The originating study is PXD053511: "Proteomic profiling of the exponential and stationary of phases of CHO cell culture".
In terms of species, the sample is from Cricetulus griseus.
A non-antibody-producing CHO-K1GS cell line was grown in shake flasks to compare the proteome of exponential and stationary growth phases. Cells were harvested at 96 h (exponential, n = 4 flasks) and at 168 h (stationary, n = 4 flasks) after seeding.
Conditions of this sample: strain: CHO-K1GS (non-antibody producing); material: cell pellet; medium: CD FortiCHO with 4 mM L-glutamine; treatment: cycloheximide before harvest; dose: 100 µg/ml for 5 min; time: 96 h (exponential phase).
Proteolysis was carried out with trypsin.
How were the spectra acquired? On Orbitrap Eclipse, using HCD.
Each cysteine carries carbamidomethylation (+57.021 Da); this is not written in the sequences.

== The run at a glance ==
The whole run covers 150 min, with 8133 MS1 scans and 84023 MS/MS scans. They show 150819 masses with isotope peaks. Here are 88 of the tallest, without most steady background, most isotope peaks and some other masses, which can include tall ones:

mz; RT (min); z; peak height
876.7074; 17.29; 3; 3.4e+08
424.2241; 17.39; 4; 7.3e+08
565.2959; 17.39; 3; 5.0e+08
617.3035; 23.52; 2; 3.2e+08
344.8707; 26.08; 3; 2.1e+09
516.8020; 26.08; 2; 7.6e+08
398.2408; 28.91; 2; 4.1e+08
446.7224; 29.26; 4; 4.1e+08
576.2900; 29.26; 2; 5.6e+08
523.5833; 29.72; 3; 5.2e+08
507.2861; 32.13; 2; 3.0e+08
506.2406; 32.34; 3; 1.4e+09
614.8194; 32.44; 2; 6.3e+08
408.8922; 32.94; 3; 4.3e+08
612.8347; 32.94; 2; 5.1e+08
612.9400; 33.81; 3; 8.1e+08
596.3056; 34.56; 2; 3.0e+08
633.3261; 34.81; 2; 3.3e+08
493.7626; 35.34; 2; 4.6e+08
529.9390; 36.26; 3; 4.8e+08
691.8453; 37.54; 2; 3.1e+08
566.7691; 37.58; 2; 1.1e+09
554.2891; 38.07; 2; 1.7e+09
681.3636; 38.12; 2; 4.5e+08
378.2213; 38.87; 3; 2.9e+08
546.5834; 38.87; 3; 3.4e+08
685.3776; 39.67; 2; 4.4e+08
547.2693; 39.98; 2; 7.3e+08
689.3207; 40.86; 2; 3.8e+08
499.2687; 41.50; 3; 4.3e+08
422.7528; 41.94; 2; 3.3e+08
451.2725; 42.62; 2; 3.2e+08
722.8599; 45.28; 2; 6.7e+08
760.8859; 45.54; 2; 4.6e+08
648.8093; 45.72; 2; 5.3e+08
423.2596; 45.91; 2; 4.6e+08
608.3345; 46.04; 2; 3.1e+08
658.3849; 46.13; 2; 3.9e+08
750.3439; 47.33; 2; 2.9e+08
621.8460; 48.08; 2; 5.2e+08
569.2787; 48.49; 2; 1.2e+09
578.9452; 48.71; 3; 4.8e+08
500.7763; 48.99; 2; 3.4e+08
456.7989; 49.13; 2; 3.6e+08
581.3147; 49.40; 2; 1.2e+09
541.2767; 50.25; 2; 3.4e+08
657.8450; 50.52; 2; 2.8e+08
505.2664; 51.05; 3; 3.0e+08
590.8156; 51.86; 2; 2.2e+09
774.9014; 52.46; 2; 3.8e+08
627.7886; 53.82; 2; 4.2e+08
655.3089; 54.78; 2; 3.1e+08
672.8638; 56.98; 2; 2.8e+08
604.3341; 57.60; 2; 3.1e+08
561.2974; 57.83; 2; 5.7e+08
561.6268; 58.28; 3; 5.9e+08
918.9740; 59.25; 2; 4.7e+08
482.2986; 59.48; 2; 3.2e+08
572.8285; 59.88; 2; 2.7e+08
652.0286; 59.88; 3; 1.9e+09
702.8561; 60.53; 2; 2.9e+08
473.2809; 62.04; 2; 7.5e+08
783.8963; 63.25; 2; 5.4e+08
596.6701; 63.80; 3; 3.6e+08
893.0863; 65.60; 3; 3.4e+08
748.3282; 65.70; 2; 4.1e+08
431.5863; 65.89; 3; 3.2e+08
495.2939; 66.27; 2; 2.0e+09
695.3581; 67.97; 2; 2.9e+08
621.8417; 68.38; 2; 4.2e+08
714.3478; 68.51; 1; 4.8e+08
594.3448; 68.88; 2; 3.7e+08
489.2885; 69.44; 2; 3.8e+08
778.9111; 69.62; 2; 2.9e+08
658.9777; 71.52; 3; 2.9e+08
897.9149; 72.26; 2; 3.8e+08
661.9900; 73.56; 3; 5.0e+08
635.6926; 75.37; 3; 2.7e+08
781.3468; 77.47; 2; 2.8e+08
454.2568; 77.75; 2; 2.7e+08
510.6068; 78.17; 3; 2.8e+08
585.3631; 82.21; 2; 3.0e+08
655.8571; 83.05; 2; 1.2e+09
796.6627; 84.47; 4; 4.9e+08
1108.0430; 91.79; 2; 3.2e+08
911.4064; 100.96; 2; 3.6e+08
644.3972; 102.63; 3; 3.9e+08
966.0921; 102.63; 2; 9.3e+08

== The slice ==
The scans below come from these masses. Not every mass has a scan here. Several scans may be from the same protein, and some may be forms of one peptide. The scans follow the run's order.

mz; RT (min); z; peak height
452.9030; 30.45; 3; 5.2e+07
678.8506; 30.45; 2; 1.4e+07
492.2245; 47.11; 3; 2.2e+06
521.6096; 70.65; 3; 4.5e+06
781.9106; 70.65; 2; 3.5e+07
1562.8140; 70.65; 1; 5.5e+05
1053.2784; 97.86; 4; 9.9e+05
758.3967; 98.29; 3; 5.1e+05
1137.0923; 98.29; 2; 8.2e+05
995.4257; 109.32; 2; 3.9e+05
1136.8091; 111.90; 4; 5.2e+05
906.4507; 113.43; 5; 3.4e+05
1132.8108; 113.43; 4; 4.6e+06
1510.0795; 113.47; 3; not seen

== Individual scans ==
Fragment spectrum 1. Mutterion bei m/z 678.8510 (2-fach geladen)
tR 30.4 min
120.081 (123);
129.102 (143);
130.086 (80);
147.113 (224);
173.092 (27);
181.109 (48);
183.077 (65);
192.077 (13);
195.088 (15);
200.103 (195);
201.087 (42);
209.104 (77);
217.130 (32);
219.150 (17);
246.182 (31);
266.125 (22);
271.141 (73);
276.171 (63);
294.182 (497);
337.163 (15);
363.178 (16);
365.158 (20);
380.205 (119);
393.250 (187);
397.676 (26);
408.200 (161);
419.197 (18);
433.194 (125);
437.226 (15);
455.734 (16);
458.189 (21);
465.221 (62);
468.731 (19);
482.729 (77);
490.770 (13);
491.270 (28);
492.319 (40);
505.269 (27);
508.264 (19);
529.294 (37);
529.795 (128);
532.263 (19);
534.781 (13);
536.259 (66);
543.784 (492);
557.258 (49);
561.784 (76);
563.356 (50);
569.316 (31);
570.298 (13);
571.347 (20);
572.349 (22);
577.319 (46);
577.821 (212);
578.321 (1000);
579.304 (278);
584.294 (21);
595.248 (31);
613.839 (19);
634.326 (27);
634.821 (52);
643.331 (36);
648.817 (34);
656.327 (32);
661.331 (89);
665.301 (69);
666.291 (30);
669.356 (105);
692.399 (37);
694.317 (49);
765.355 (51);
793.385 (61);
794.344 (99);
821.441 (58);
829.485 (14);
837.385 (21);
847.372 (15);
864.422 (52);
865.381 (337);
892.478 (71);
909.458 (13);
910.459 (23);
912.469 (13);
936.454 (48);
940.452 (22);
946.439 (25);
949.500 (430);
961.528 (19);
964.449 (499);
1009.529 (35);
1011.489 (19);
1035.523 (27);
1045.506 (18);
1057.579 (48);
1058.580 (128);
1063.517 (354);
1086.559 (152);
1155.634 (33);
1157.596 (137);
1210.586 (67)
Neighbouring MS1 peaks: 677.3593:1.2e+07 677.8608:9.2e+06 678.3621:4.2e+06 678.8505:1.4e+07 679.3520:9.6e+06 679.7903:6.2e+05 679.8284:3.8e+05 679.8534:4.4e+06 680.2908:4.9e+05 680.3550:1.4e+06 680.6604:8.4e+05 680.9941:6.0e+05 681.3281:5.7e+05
Fragment assignments: 147.11 = y1 +K, 294.18 = y2 +F, 393.25 = y3 +V, 492.32 = y4 +V, 563.36 = y5 +A, 692.40 = y6 +E, 821.44 = y7 +E, 892.48 = y8 +A, 949.50 = y9 +G, 1086.56 = y10 +H, 543.78 = y10(2+), 1157.60 = y11 +A, 579.30 = y11(2+), 643.33 = y12(2+) +Q, 200.10 = b2 +AQ, 271.14 = b3 +A, 408.20 = b4 +H, 465.22 = b5 +G, 536.26 = b6 +A, 665.30 = b7 +E, 794.34 = b8 +E, 397.68 = b8(2+), 865.38 = b9 +A, 433.19 = b9(2+), 964.45 = b10 +V, 482.73 = b10(2+), 1063.52 = b11 +V, 532.26 = b11(2+), 1210.59 = b12 +F, 129.10 = y1-H2O, 130.09 = y1-NH3, 276.17 = y2-H2O, 534.78 = y10-H2O(2+), 570.30 = y11-H2O(2+), 634.33 = y12-H2O(2+), 634.82 = y12-NH3(2+), 183.08 = b2-NH3, 847.37 = b9-H2O, 946.44 = b10-H2O, 1045.51 = b11-H2O, 380.21 = a4, 437.23 = a5, 508.26 = a6, 837.39 = a9, 936.45 = a10, 1035.52 = a11, 173.09 = internal-AE-CO, 181.11 = internal-AH-CO, 195.09 = internal-HG, 201.09 = internal-AE, 209.10 = internal-AH, 266.13 = internal-AHG, 337.16 = internal-QAH, 120.08 = imm(F)
Assignment: AQAHGAEEAVVFK, 99%
Source protein: Cytoskeleton-associated protein 4 isoform X2 (Ckap4, A0A9J7F639)

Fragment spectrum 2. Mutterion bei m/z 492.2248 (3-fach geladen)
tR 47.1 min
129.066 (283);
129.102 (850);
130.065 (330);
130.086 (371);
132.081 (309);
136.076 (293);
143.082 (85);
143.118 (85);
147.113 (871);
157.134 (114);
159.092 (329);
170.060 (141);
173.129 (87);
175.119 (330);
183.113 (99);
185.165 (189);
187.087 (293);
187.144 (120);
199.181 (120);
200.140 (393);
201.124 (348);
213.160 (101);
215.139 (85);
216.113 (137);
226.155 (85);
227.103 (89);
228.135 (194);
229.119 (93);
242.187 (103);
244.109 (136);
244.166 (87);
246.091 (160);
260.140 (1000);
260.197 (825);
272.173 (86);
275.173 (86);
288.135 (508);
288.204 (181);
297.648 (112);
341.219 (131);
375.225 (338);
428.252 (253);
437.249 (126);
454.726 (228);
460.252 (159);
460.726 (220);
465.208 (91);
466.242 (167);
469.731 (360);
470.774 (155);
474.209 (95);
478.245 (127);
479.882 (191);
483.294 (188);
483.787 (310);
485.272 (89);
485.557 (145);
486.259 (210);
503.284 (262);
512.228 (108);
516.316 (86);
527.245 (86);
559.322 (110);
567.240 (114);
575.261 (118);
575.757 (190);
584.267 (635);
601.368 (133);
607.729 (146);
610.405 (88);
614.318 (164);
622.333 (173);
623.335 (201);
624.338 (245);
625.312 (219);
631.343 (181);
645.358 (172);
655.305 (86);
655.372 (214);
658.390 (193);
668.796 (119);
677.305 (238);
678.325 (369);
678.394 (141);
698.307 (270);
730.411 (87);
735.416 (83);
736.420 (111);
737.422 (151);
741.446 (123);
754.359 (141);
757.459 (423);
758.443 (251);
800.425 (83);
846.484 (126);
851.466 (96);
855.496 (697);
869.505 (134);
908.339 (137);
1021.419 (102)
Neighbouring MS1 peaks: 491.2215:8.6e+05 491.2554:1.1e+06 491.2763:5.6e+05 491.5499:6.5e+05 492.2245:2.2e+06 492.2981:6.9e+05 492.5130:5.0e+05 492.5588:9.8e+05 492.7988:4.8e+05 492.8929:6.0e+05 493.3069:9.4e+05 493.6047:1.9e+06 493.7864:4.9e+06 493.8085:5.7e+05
Fragment assignments: -
Assignment: no reliable match

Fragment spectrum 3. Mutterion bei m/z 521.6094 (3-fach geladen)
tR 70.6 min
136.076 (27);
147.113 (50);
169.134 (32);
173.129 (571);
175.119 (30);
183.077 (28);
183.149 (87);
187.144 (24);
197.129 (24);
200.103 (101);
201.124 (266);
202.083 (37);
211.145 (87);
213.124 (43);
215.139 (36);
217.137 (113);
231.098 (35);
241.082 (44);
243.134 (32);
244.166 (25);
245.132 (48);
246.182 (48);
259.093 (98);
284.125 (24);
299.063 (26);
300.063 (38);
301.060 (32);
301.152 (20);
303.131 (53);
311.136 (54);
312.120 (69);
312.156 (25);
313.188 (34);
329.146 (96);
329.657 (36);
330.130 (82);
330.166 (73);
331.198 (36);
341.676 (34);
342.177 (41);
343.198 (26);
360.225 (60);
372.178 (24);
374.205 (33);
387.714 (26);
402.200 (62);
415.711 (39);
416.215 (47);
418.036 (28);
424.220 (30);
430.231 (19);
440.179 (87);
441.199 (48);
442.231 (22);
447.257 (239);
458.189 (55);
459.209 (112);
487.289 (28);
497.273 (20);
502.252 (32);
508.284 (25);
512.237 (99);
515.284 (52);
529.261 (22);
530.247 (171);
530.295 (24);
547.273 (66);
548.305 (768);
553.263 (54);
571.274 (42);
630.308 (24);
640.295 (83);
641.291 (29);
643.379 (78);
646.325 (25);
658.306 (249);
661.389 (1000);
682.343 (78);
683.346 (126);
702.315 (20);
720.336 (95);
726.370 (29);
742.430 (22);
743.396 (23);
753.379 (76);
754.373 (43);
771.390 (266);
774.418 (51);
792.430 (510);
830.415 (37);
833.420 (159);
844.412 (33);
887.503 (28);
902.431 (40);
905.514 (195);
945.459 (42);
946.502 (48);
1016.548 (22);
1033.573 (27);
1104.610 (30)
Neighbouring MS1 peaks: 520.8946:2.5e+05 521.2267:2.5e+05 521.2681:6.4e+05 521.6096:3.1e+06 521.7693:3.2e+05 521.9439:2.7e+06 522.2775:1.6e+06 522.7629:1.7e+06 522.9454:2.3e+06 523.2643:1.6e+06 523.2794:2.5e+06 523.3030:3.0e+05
Fragment assignments: 147.11 = y1 +K, 246.18 = y2 +V, 360.23 = y3 +N, 447.26 = y4 +S, 548.31 = y5 +T, 661.39 = y6 +L, 331.20 = y6(2+), 792.43 = y7 +M, 905.51 = y8 +L, 1033.57 = y9 +Q, 1104.61 = y10 +A, 201.12 = b2 +SL, 330.17 = b3 +E, 459.21 = b4 +E, 530.25 = b5 +A, 658.31 = b6 +Q, 771.39 = b7 +L, 902.43 = b8 +M, 343.20 = y3-NH3, 430.23 = y4-NH3, 530.30 = y5-H2O, 643.38 = y6-H2O, 774.42 = y7-H2O, 387.71 = y7-H2O(2+), 887.50 = y8-H2O, 1016.55 = y9-NH3, 508.28 = y9-H2O(2+), 312.16 = b3-H2O, 441.20 = b4-H2O, 512.24 = b5-H2O, 640.30 = b6-H2O, 753.38 = b7-H2O, 173.13 = a2, 502.25 = a5, 630.31 = a6, 743.40 = a7, 187.14 = internal-LT-CO, 197.13 = internal-LT-H2O, 200.10 = internal-AQ, 202.08 = internal-SN, 215.14 = internal-LT, 217.14 = internal-LM-CO, 231.10 = internal-EE-CO, 241.08 = internal-EE-H2O, 243.13 = internal-LE, 245.13 = internal-LM, 259.09 = internal-EE, 301.15 = internal-SNV, 303.13 = internal-TSN, 311.14 = internal-EAQ-H2O, 312.12 = internal-EEA-H2O, 313.19 = internal-AQL, 329.15 = internal-EAQ, 330.13 = internal-EEA, 372.18 = internal-LEE, 402.20 = internal-TSNV, 416.22 = internal-LTSN, 442.23 = internal-EAQL, 458.19 = internal-EEAQ
Assignment: SLEEAQLMLTSNVK, 99%
Source protein: Cytoskeleton-associated protein 4 isoform X2 (Ckap4, A0A9J7F639)

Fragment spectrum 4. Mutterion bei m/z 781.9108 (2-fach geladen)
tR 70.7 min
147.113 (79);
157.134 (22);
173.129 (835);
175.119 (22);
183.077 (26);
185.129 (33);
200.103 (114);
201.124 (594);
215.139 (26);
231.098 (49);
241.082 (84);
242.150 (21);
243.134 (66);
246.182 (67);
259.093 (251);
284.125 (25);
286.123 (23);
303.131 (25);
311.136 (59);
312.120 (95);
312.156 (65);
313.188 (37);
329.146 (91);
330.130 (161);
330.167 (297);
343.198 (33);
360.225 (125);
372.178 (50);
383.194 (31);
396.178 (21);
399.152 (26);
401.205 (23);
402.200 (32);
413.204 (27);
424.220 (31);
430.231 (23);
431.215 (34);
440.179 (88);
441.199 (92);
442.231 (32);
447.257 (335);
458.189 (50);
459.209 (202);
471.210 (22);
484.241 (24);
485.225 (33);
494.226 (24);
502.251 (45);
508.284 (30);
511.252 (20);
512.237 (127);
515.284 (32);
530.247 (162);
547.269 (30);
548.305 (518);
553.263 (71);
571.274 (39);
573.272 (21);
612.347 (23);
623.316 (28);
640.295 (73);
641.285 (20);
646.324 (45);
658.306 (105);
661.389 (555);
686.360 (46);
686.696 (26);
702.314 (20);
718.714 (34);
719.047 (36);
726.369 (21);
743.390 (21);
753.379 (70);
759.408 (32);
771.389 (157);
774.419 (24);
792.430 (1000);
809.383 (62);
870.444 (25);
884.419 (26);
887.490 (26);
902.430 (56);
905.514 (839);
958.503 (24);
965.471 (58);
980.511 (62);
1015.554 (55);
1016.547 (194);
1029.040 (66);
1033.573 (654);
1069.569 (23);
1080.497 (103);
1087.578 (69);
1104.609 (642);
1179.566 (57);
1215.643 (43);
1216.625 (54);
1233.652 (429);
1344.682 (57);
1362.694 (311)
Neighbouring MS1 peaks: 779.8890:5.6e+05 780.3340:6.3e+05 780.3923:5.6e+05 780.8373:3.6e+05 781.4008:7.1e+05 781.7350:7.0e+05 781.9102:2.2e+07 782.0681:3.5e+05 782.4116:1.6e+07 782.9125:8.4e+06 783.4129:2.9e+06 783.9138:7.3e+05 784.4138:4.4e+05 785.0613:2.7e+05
Same neutral mass as scan 3, at another charge and at about the same time. Shared peaks include that scan's y3, y4, y5, y6, y7, y8, y9 and y10.
Fragment assignments: 147.11 = y1 +K, 246.18 = y2 +V, 360.23 = y3 +N, 447.26 = y4 +S, 548.31 = y5 +T, 661.39 = y6 +L, 792.43 = y7 +M, 905.51 = y8 +L, 1033.57 = y9 +Q, 1104.61 = y10 +A, 1233.65 = y11 +E, 1362.69 = y12 +E, 201.12 = b2 +SL, 330.17 = b3 +E, 459.21 = b4 +E, 530.25 = b5 +A, 658.31 = b6 +Q, 771.39 = b7 +L, 902.43 = b8 +M, 343.20 = y3-NH3, 430.23 = y4-NH3, 774.42 = y7-H2O, 1015.55 = y9-H2O, 1016.55 = y9-NH3, 508.28 = y9-H2O(2+), 1087.58 = y10-NH3, 1215.64 = y11-H2O, 1216.63 = y11-NH3, 1344.68 = y12-H2O, 312.16 = b3-H2O, 441.20 = b4-H2O, 512.24 = b5-H2O, 640.30 = b6-H2O, 753.38 = b7-H2O, 884.42 = b8-H2O, 173.13 = a2, 431.22 = a4, 502.25 = a5, 743.39 = a7, 200.10 = internal-AQ, 215.14 = internal-LT, 231.10 = internal-EE-CO, 241.08 = internal-EE-H2O, 242.15 = internal-QL, 243.13 = internal-LE, 259.09 = internal-EE, 303.13 = internal-TSN, 311.14 = internal-EAQ-H2O, 312.12 = internal-EEA-H2O, 313.19 = internal-AQL, 329.15 = internal-EAQ, 330.13 = internal-EEA, 372.18 = internal-LEE, 402.20 = internal-TSNV, 442.23 = internal-EAQL, 458.19 = internal-EEAQ
Assignment: SLEEAQLMLTSNVK, 99%
Source protein: Cytoskeleton-associated protein 4 isoform X2 (Ckap4, A0A9J7F639)

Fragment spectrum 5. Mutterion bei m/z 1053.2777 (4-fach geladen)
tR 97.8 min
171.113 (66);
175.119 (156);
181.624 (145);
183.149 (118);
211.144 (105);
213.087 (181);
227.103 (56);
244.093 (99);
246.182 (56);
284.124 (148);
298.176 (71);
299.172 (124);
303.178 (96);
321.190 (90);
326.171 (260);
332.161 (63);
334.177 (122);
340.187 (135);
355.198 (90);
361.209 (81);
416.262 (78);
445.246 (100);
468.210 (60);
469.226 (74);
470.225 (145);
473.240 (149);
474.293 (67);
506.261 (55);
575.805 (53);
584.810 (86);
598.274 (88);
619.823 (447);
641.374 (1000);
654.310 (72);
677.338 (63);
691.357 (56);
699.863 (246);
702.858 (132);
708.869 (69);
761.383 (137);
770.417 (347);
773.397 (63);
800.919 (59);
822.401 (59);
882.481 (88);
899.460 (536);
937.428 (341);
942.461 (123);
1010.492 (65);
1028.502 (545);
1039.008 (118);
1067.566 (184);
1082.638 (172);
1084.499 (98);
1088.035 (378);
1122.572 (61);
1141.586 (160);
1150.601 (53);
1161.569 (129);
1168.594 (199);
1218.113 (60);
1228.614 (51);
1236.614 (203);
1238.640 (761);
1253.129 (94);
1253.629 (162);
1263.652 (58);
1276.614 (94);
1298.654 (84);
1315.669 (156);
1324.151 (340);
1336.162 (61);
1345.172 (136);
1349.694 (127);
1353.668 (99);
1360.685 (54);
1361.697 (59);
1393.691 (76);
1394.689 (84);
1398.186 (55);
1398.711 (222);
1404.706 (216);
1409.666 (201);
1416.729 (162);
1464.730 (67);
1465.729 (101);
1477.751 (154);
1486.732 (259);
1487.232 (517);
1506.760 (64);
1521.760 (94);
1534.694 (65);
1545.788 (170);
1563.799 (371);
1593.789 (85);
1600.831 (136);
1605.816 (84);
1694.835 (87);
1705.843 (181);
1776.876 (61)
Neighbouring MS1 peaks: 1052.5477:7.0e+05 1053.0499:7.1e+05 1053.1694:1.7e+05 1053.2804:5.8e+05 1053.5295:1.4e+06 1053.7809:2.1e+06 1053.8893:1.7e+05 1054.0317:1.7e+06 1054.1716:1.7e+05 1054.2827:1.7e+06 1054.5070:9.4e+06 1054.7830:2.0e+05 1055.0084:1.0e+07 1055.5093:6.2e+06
Fragment assignments: 175.12 = y1 +R, 303.18 = y2 +Q, 416.26 = y3 +L, 641.37 = y5 +PQ, 321.19 = y5(2+), 770.42 = y6 +E, 899.46 = y7 +E, 1028.50 = y8 +E, 1141.59 = y9 +L, 1238.64 = y10 +P, 619.82 = y10(2+), 1353.67 = y11 +D, 677.34 = y11(2+), 1521.76 = y13 +PA, 761.38 = y13(2+), 1705.84 = y15 +PS, 1088.04 = y19(2+), 1161.57 = y20(2+) +F, 1218.11 = y21(2+) +L, 1324.15 = y23(2+) +PD, 171.11 = b2 +VA, 334.18 = b3 +Y, 882.48 = b8, 1067.57 = b10 +GQ, 584.81 = b11(2+) +T, 1416.73 = b13 +FT, 708.87 = b13(2+), 1563.80 = b14 +F, 1253.13 = b22(2+), 1345.17 = b24(2+) +PS, 1393.69 = b25(2+) +P, 1486.73 = b27(2+) +AD, 1010.49 = y8-H2O, 1150.60 = b11-H2O, 575.81 = b11-H2O(2+), 1298.65 = b12-NH3, 1398.71 = b13-H2O, 699.86 = b13-H2O(2+), 1545.79 = b14-H2O, 773.40 = b14-H2O(2+), 1122.57 = b20-H2O(2+), 1336.16 = b24-H2O(2+), 183.15 = internal-PL-CO, 211.14 = internal-PL, 213.09 = internal-PD, 227.10 = internal-PE, 284.12 = internal-PAD, 326.17 = internal-PDL, 340.19 = internal-PLE, 355.20 = internal-PEK, 468.21 = internal-PSPAD, 470.23 = internal-PEKD, 473.24 = internal-FPDL, 598.27 = internal-PLEEE, 654.31 = internal-PEKDPS, 1253.63 = b22(2+)+i, 1487.23 = b27(2+)+i
Assignment: VAYVQLAHGQTFTFPDLFPEKDPSPADPLEEEPQLQR, 99%
Source protein: Large ribosomal subunit protein uL23m (Mrpl23, G3I4X1)

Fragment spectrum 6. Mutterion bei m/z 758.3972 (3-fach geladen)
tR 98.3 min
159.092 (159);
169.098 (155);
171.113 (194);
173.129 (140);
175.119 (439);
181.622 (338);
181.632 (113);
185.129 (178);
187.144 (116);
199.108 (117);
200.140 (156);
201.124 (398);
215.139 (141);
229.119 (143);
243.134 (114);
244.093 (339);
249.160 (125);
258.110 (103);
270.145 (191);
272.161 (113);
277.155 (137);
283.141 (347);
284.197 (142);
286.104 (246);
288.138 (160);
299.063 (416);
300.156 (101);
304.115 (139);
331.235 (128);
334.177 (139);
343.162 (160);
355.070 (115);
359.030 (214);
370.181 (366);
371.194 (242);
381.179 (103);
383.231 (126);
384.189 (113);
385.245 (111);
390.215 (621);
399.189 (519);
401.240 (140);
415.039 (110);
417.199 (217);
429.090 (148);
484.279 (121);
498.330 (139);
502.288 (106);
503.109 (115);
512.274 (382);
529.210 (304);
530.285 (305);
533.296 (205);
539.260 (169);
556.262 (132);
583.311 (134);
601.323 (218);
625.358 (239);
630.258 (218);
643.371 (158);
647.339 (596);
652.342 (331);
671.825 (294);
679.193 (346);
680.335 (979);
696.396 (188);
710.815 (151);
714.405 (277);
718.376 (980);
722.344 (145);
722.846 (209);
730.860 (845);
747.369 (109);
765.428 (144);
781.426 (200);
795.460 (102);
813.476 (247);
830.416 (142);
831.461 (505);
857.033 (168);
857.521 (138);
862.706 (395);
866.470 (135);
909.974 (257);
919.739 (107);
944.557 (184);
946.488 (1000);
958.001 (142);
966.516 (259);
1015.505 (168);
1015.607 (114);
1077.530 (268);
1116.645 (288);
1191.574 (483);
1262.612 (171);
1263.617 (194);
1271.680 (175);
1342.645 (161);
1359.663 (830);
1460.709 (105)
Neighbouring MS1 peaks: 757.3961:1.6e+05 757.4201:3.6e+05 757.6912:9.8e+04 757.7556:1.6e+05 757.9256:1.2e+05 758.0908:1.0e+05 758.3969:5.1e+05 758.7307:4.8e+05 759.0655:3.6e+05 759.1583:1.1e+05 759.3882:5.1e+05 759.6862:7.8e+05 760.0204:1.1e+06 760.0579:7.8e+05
Fragment assignments: 331.24 = y3 +ALK, 533.30 = y5 +SD, 647.34 = y6 +N, 718.38 = y7 +A, 831.46 = y8 +L, 946.49 = y9 +D, 1077.53 = y10 +M, 1191.57 = y11 +N, 1262.61 = y12 +A, 1359.66 = y13 +P, 680.34 = y13(2+), 1460.71 = y14 +T, 730.86 = y14(2+), 304.12 = b3 +ESS, 417.20 = b4 +L, 530.29 = b5 +I, 643.37 = b6 +L, 714.41 = b7 +A, 813.48 = b8 +V, 1342.65 = y13-NH3, 671.83 = y13-NH3(2+), 722.34 = y14-NH3(2+), 286.10 = b3-H2O, 399.19 = b4-H2O, 512.27 = b5-H2O, 625.36 = b6-H2O, 696.40 = b7-H2O, 795.46 = b8-H2O, 502.29 = a5, 169.10 = internal-PA, 171.11 = internal-AV, 173.13 = internal-SL-CO, 185.13 = internal-LA, 199.11 = internal-TP, 201.12 = internal-SL, 229.12 = internal-DL, 270.15 = internal-TPA, 272.16 = internal-AVT, 283.14 = internal-PAN, 284.20 = internal-LAV, 300.16 = internal-DLA, 384.19 = internal-TPAN, 385.25 = internal-LAVT, 401.24 = internal-SSLI, 529.21 = internal-PANMD, 722.85 = y14-NH3(2+)+i, 1263.62 = y12+i
Assignment: ESSLILAVTPANMDLANSDALK, 99%
Source protein: Dynamin-2 (Dnm2, A0A8C2M6W4)
Likely interfering peptide: MGVITASGLAGLLSAR [z=2] - 175.12 = y1, 288.14 = b3, 857.52 = y9, 944.56 = y10, 1116.65 = y12

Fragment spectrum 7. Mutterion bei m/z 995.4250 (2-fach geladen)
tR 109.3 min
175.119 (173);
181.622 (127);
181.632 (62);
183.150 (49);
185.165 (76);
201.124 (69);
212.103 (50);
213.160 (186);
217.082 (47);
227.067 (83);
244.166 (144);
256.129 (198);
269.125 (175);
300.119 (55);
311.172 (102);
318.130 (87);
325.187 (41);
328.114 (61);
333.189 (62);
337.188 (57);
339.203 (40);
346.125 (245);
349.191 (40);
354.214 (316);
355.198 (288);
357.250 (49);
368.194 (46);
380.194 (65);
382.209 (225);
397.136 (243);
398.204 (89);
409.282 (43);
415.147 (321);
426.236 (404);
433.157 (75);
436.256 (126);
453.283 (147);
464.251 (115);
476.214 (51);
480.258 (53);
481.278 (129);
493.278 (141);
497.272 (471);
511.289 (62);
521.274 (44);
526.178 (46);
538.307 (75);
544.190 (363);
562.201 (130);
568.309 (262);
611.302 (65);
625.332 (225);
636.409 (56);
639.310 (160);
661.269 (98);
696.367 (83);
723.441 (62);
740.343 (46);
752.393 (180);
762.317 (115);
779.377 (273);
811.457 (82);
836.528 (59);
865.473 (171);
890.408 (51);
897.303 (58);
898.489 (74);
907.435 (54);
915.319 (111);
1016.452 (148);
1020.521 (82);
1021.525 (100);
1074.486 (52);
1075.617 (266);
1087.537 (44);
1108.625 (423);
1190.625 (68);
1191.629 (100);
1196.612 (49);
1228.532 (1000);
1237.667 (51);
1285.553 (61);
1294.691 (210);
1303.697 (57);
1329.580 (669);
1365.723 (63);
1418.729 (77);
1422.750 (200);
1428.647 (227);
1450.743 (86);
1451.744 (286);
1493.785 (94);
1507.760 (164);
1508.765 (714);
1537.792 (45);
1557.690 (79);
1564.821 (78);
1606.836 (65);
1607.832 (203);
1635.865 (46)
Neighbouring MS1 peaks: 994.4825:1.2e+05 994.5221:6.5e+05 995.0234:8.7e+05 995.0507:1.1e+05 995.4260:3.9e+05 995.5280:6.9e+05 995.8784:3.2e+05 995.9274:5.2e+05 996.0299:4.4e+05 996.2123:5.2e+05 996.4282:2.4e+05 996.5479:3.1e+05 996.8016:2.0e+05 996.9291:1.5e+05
Fragment assignments: 175.12 = y1 +R, 333.19 = y3 +AS, 480.26 = y4 +F, 611.30 = y5 +M, 740.34 = y6 +E, 1016.45 = y8 +FE, 1228.53 = y10 +PD, 1329.58 = y11 +T, 1428.65 = y12 +V, 1557.69 = y13 +E, 346.13 = b3 +[Acetyl]-SDT, 433.16 = b4 +S, 562.20 = b5 +E, 661.27 = b6 +V, 762.32 = b7 +T, 227.07 = b2-H2O, 328.11 = b3-H2O, 415.15 = b4-H2O, 544.19 = b5-H2O, 217.08 = a2, 318.13 = a3
Assignment: [Acetyl]-SDTSEVTPDFEEMFASR, 99%
Source protein: Protein FAM103A1 (Ramac, G3IA04)
Likely interfering peptide: GPNIVGPYGILQPFADAMK [z=2] - 269.13 = b3, 349.19 = y3, 382.21 = b4, 481.28 = b5, 779.38 = y7, 907.44 = y8, 1020.52 = y9, 1190.63 = y11, 1450.74 = y13, 1507.76 = y14, 1606.84 = y15

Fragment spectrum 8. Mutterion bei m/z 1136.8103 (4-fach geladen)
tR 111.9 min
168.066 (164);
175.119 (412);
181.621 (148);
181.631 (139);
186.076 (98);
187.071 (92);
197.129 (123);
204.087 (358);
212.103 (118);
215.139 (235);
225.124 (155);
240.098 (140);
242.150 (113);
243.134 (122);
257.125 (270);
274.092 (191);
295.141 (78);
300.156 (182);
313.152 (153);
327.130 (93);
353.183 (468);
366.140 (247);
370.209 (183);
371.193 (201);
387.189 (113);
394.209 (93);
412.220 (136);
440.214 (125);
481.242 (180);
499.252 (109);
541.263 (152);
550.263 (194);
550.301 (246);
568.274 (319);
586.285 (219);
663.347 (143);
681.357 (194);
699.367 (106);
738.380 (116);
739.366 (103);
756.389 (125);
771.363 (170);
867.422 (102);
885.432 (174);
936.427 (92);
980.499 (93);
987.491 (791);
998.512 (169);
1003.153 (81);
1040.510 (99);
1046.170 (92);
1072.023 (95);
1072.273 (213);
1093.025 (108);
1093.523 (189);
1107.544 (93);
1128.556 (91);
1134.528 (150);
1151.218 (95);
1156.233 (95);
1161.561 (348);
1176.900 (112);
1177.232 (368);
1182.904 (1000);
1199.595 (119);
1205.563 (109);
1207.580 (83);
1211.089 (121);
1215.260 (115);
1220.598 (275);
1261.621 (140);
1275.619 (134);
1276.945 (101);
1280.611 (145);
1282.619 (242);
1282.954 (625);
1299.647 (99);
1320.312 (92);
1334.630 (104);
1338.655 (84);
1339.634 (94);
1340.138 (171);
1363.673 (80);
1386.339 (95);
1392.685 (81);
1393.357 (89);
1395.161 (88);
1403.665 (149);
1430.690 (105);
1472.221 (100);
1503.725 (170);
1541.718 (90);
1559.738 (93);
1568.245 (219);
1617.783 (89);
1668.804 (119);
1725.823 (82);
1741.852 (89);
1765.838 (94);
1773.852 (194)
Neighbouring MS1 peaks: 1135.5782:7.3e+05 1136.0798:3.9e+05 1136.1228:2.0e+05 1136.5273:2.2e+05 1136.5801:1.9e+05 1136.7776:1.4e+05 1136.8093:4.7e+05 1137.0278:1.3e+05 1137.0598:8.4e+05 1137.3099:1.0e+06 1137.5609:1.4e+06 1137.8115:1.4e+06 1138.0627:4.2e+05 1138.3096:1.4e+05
Fragment assignments: 175.12 = y1 +R, 550.30 = y4 +FLD, 987.49 = y8, 1134.53 = y9 +M[Oxidation], 1205.56 = y10 +A, 1541.72 = y13 +HAQ, 771.36 = y13(2+), 936.43 = y16(2+) +SQD, 1093.03 = y19(2+) +SLL, 1161.56 = y20(2+) +H, 1211.09 = y21(2+) +V, 1339.63 = y23(2+) +EQ, 1403.67 = y24(2+) +Q, 1503.73 = y26(2+) +SL, 1568.25 = y27(2+) +E, 1617.78 = y28(2+) +V, 1773.85 = y31(2+) +PNT, 1182.90 = y31(3+), 1220.60 = y32(3+) +L, 1282.62 = y34(3+) +GE, 1320.31 = y35(3+) +L, 243.13 = b2 +EL, 371.19 = b3 +Q, 499.25 = b4 +Q, 586.29 = b5 +S, 699.37 = b6 +L, 756.39 = b7 +G, 885.43 = b8 +E, 998.51 = b9 +L, 1040.51 = y18-H2O(2+), 1395.16 = y24-NH3(2+), 1559.74 = y27-NH3(2+), 1741.85 = y31-CH4SO(2+), 225.12 = b2-H2O, 353.18 = b3-H2O, 481.24 = b4-H2O, 568.27 = b5-H2O, 681.36 = b6-H2O, 738.38 = b7-H2O, 739.37 = b7-NH3, 867.42 = b8-H2O, 980.50 = b9-H2O, 215.14 = a2, 187.07 = internal-GE, 212.10 = internal-PN, 242.15 = internal-LQ, 257.13 = internal-QQ, 295.14 = internal-PNT-H2O, 300.16 = internal-LGE, 313.15 = internal-PNT, 370.21 = internal-LQQ, 387.19 = internal-SLGE, 412.22 = internal-PNTV, 541.26 = internal-PNTVE, 1093.52 = y19(2+)+i, 1282.95 = y34(3+)+i, 1340.14 = y23(2+)+i
Assignment: ELQQSLGELPNTVESLQEQVHSLLSQDHAQAM[Oxidation]PPQDFLDR, 99%
Source protein: Cytoskeleton-associated protein 4 isoform X2 (Ckap4, A0A9J7F639)

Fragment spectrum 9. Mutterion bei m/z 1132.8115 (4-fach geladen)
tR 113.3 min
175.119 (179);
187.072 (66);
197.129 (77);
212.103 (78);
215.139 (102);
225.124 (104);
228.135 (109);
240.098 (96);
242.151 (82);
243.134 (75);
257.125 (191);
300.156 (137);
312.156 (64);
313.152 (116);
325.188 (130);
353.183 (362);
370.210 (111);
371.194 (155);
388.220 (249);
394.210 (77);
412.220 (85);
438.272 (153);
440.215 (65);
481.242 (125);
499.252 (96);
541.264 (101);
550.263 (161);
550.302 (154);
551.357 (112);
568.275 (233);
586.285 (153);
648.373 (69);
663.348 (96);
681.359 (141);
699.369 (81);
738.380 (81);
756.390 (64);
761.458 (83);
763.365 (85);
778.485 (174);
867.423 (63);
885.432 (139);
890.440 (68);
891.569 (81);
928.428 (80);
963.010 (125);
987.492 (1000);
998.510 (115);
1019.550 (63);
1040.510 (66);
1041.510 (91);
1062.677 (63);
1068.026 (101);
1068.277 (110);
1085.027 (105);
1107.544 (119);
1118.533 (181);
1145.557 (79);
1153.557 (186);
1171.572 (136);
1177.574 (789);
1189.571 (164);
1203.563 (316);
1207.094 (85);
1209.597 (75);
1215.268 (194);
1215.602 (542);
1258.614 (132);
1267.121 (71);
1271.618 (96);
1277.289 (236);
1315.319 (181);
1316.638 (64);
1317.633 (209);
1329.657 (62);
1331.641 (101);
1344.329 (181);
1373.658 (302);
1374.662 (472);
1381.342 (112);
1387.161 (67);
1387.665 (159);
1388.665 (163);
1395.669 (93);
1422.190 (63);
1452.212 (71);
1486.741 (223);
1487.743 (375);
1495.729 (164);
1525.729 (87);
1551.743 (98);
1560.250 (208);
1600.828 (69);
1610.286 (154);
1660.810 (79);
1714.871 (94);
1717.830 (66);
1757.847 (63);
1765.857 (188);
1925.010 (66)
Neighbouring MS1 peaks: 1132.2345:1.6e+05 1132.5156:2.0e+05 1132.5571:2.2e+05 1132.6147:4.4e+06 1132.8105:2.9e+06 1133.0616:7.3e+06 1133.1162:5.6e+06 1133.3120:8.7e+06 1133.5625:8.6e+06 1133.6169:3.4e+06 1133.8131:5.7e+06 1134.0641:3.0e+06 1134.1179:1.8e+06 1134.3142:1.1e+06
Against scan 8, the neutral mass is about 16.00 Da lighter. The peaks in common include that scan's b5, b6, b7, b8, b9, y1, y4 and y8. Shifted by that mass, divided by the ion's charge: scan 8's y9 to 1118.53, y10 to 1189.57, y13 to 1525.73, y13(2+) to 763.37, y16(2+) to 928.43.
Fragment assignments: 175.12 = y1 +R, 550.30 = y4 +FLD, 890.44 = y7 +PQD, 987.49 = y8 +P, 1118.53 = y9 +M, 1189.57 = y10 +A, 1317.63 = y11 +Q, 1388.67 = y12 +A, 1525.73 = y13 +H, 763.37 = y13(2+), 928.43 = y16(2+) +SQD, 1041.51 = y18(2+) +LL, 1085.03 = y19(2+) +S, 1153.56 = y20(2+) +H, 1267.12 = y22(2+) +QV, 1331.64 = y23(2+) +E, 1395.67 = y24(2+) +Q, 1452.21 = y25(2+) +L, 1495.73 = y26(2+) +S, 1560.25 = y27(2+) +E, 1040.51 = y27(3+), 1765.86 = y31(2+), 1177.57 = y31(3+), 1215.27 = y32(3+) +L, 1277.29 = y34(3+) +GE, 243.13 = b2 +EL, 371.19 = b3 +Q, 499.25 = b4 +Q, 586.29 = b5 +S, 699.37 = b6 +L, 756.39 = b7 +G, 885.43 = b8 +E, 998.51 = b9 +L, 1258.61 = y22-NH3(2+), 1387.16 = y24-NH3(2+), 1551.74 = y27-NH3(2+), 225.12 = b2-H2O, 353.18 = b3-H2O, 481.24 = b4-H2O, 568.28 = b5-H2O, 681.36 = b6-H2O, 738.38 = b7-H2O, 867.42 = b8-H2O, 1215.60 = b22-NH3(2+), 215.14 = a2, 187.07 = internal-GE, 212.10 = internal-PN, 242.15 = internal-LQ, 257.13 = internal-QQ, 300.16 = internal-LGE, 313.15 = internal-PNT, 325.19 = internal-LPN, 370.21 = internal-LQQ, 412.22 = internal-PNTV, 541.26 = internal-PNTVE, 1387.67 = y24-NH3(2+)+i
Assignment: ELQQSLGELPNTVESLQEQVHSLLSQDHAQAMPPQDFLDR, 99%
Source protein: Cytoskeleton-associated protein 4 isoform X2 (Ckap4, A0A9J7F639)
Likely interfering peptide: LNLPINIIGLAPLCENMPSGK [z=2] - 228.14 = b2, 388.22 = y4, 438.27 = b4, 551.36 = b5, 778.49 = b7, 891.57 = b8, 1316.64 = y12, 1373.66 = y13, 1486.74 = y14

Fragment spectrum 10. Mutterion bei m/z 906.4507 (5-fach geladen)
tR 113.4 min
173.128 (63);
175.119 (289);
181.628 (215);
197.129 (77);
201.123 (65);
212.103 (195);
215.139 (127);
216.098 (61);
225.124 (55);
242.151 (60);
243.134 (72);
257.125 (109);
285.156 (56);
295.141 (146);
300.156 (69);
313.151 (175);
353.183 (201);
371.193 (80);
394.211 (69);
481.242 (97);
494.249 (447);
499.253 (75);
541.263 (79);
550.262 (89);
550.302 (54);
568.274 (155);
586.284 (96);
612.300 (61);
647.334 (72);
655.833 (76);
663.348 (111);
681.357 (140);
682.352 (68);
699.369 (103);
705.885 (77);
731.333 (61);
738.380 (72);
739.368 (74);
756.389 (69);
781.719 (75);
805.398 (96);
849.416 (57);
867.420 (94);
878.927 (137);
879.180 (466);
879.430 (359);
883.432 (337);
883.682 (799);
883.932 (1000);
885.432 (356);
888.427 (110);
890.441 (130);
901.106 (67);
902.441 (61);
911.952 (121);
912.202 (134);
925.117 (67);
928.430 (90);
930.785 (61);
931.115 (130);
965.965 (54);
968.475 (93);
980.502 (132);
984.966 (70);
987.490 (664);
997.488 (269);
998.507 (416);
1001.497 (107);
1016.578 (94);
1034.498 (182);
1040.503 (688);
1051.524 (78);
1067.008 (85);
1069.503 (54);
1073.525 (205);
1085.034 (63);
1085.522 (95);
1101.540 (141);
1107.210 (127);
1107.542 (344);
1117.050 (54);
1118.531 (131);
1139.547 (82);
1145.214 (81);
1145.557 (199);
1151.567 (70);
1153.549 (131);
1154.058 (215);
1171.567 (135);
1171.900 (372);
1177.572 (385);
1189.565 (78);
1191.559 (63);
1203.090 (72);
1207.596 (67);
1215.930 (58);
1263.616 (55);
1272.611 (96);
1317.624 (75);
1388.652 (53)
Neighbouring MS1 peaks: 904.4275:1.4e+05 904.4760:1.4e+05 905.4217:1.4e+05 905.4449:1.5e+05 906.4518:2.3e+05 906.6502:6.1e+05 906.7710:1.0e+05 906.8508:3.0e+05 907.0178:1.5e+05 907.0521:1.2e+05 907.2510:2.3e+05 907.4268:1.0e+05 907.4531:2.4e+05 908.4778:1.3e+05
The same neutral mass as scan 9, in a different charge state and at about the same time. Recurring here: that scan's y10, y11, y12, y16(2+), y19(2+), y20(2+), y27(3+) and y31(3+).
Fragment assignments: 175.12 = y1 +R, 550.30 = y4 +FLD, 890.44 = y7 +PQD, 987.49 = y8 +P, 494.25 = y8(2+), 1118.53 = y9 +M, 1189.57 = y10 +A, 1317.62 = y11 +Q, 1388.65 = y12 +A, 928.43 = y16(2+), 984.97 = y17(2+) +L, 1085.03 = y19(2+) +SL, 1153.55 = y20(2+) +H, 1203.09 = y21(2+) +V, 930.79 = y24(3+) +QEQ, 968.48 = y25(3+) +L, 997.49 = y26(3+) +S, 1040.50 = y27(3+) +E, 1073.53 = y28(3+) +V, 1107.21 = y29(3+) +T, 1145.21 = y30(3+) +N, 1177.57 = y31(3+) +P, 243.13 = b2 +EL, 371.19 = b3 +Q, 499.25 = b4 +Q, 586.28 = b5 +S, 699.37 = b6 +L, 756.39 = b7 +G, 885.43 = b8 +E, 1171.57 = y10-H2O, 225.12 = b2-H2O, 353.18 = b3-H2O, 481.24 = b4-H2O, 568.27 = b5-H2O, 681.36 = b6-H2O, 738.38 = b7-H2O, 739.37 = b7-NH3, 867.42 = b8-H2O, 980.50 = b9-H2O, 215.14 = a2, 173.13 = internal-SL-CO, 201.12 = internal-SL, 212.10 = internal-PN, 216.10 = internal-QS, 242.15 = internal-LQ, 257.13 = internal-QQ, 295.14 = internal-PNT-H2O, 300.16 = internal-LGE, 313.15 = internal-PNT, 541.26 = internal-PNTVE, 931.12 = y24(3+)+i, 1107.54 = y29(3+)+i, 1145.56 = y30(3+)+i, 1154.06 = y20(2+)+i
Assignment: ELQQSLGELPNTVESLQEQVHSLLSQDHAQAMPPQDFLDR, 99%
Source protein: Cytoskeleton-associated protein 4 isoform X2 (Ckap4, A0A9J7F639)

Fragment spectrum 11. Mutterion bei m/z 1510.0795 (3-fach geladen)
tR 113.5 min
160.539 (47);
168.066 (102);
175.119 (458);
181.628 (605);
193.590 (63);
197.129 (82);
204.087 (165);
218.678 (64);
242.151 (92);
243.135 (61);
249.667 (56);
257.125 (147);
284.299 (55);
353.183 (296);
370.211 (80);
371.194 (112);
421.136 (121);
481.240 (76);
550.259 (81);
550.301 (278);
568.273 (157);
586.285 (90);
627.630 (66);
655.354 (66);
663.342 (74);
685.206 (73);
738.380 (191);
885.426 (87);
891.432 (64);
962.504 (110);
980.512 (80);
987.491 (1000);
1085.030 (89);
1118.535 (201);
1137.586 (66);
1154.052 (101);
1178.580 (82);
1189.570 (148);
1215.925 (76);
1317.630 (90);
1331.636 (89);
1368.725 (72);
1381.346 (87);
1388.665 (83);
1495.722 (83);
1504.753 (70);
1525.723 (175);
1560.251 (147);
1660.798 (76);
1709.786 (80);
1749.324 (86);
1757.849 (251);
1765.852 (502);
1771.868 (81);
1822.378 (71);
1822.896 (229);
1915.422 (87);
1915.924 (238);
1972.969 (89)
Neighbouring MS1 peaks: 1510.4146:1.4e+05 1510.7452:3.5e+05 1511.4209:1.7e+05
Same neutral mass as scan 9, in a different charge state and at about the same time. The peaks in common include scan 9's y11, y12, y13, y19(2+), y23(2+), y26(2+), y27(2+) and y31(2+).
Fragment assignments: 175.12 = y1 +R, 550.30 = y4 +FLD, 987.49 = y8, 1118.54 = y9 +M, 1189.57 = y10 +A, 1317.63 = y11 +Q, 1388.67 = y12 +A, 1525.72 = y13 +H, 1085.03 = y19(2+), 1331.64 = y23(2+), 1495.72 = y26(2+) +SLQ, 1560.25 = y27(2+) +E, 1765.85 = y31(2+), 1822.38 = y32(2+) +L, 1915.42 = y34(2+) +GE, 243.14 = b2 +EL, 371.19 = b3 +Q, 586.29 = b5 +QS, 885.43 = b8 +LGE, 353.18 = b3-H2O, 481.24 = b4-H2O, 568.27 = b5-H2O, 738.38 = b7-H2O, 980.51 = b9-H2O, 242.15 = internal-LQ, 257.13 = internal-QQ, 370.21 = internal-LQQ, 1915.92 = y34(2+)+i
Assignment: ELQQSLGELPNTVESLQEQVHSLLSQDHAQAMPPQDFLDR, 90%
Source protein: Cytoskeleton-associated protein 4 isoform X2 (Ckap4, A0A9J7F639)

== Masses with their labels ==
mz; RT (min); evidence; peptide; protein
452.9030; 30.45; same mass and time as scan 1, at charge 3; AQAHGAEEAVVFK; Ckap4
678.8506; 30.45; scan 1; AQAHGAEEAVVFK; Ckap4
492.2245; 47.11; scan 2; not assigned; -
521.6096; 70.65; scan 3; SLEEAQLMLTSNVK; Ckap4
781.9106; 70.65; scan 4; SLEEAQLMLTSNVK; Ckap4
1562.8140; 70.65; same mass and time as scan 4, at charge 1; SLEEAQLMLTSNVK; Ckap4
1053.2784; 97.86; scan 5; VAYVQLAHGQTFTFPDLFPEKDPSPADPLEEEPQLQR; Mrpl23
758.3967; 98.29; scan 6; ESSLILAVTPANMDLANSDALK; Dnm2
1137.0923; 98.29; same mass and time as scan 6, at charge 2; ESSLILAVTPANMDLANSDALK; Dnm2
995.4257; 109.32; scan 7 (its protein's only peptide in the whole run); [Acetyl]-SDTSEVTPDFEEMFASR; Ramac (rests on one peptide)
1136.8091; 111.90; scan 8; ELQQSLGELPNTVESLQEQVHSLLSQDHAQAM[Oxidation]PPQDFLDR; Ckap4
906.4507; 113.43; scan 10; ELQQSLGELPNTVESLQEQVHSLLSQDHAQAMPPQDFLDR; Ckap4
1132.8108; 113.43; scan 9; ELQQSLGELPNTVESLQEQVHSLLSQDHAQAMPPQDFLDR; Ckap4
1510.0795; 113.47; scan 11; ELQQSLGELPNTVESLQEQVHSLLSQDHAQAMPPQDFLDR; Ckap4

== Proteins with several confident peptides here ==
- Scans 1, 3, 4, 8, 9, 10 and 11: 3 peptides of Cytoskeleton-associated protein 4 isoform X2 (Ckap4, A0A9J7F639). These scans cover residues 362-374 and 450-503 of its 573 residues.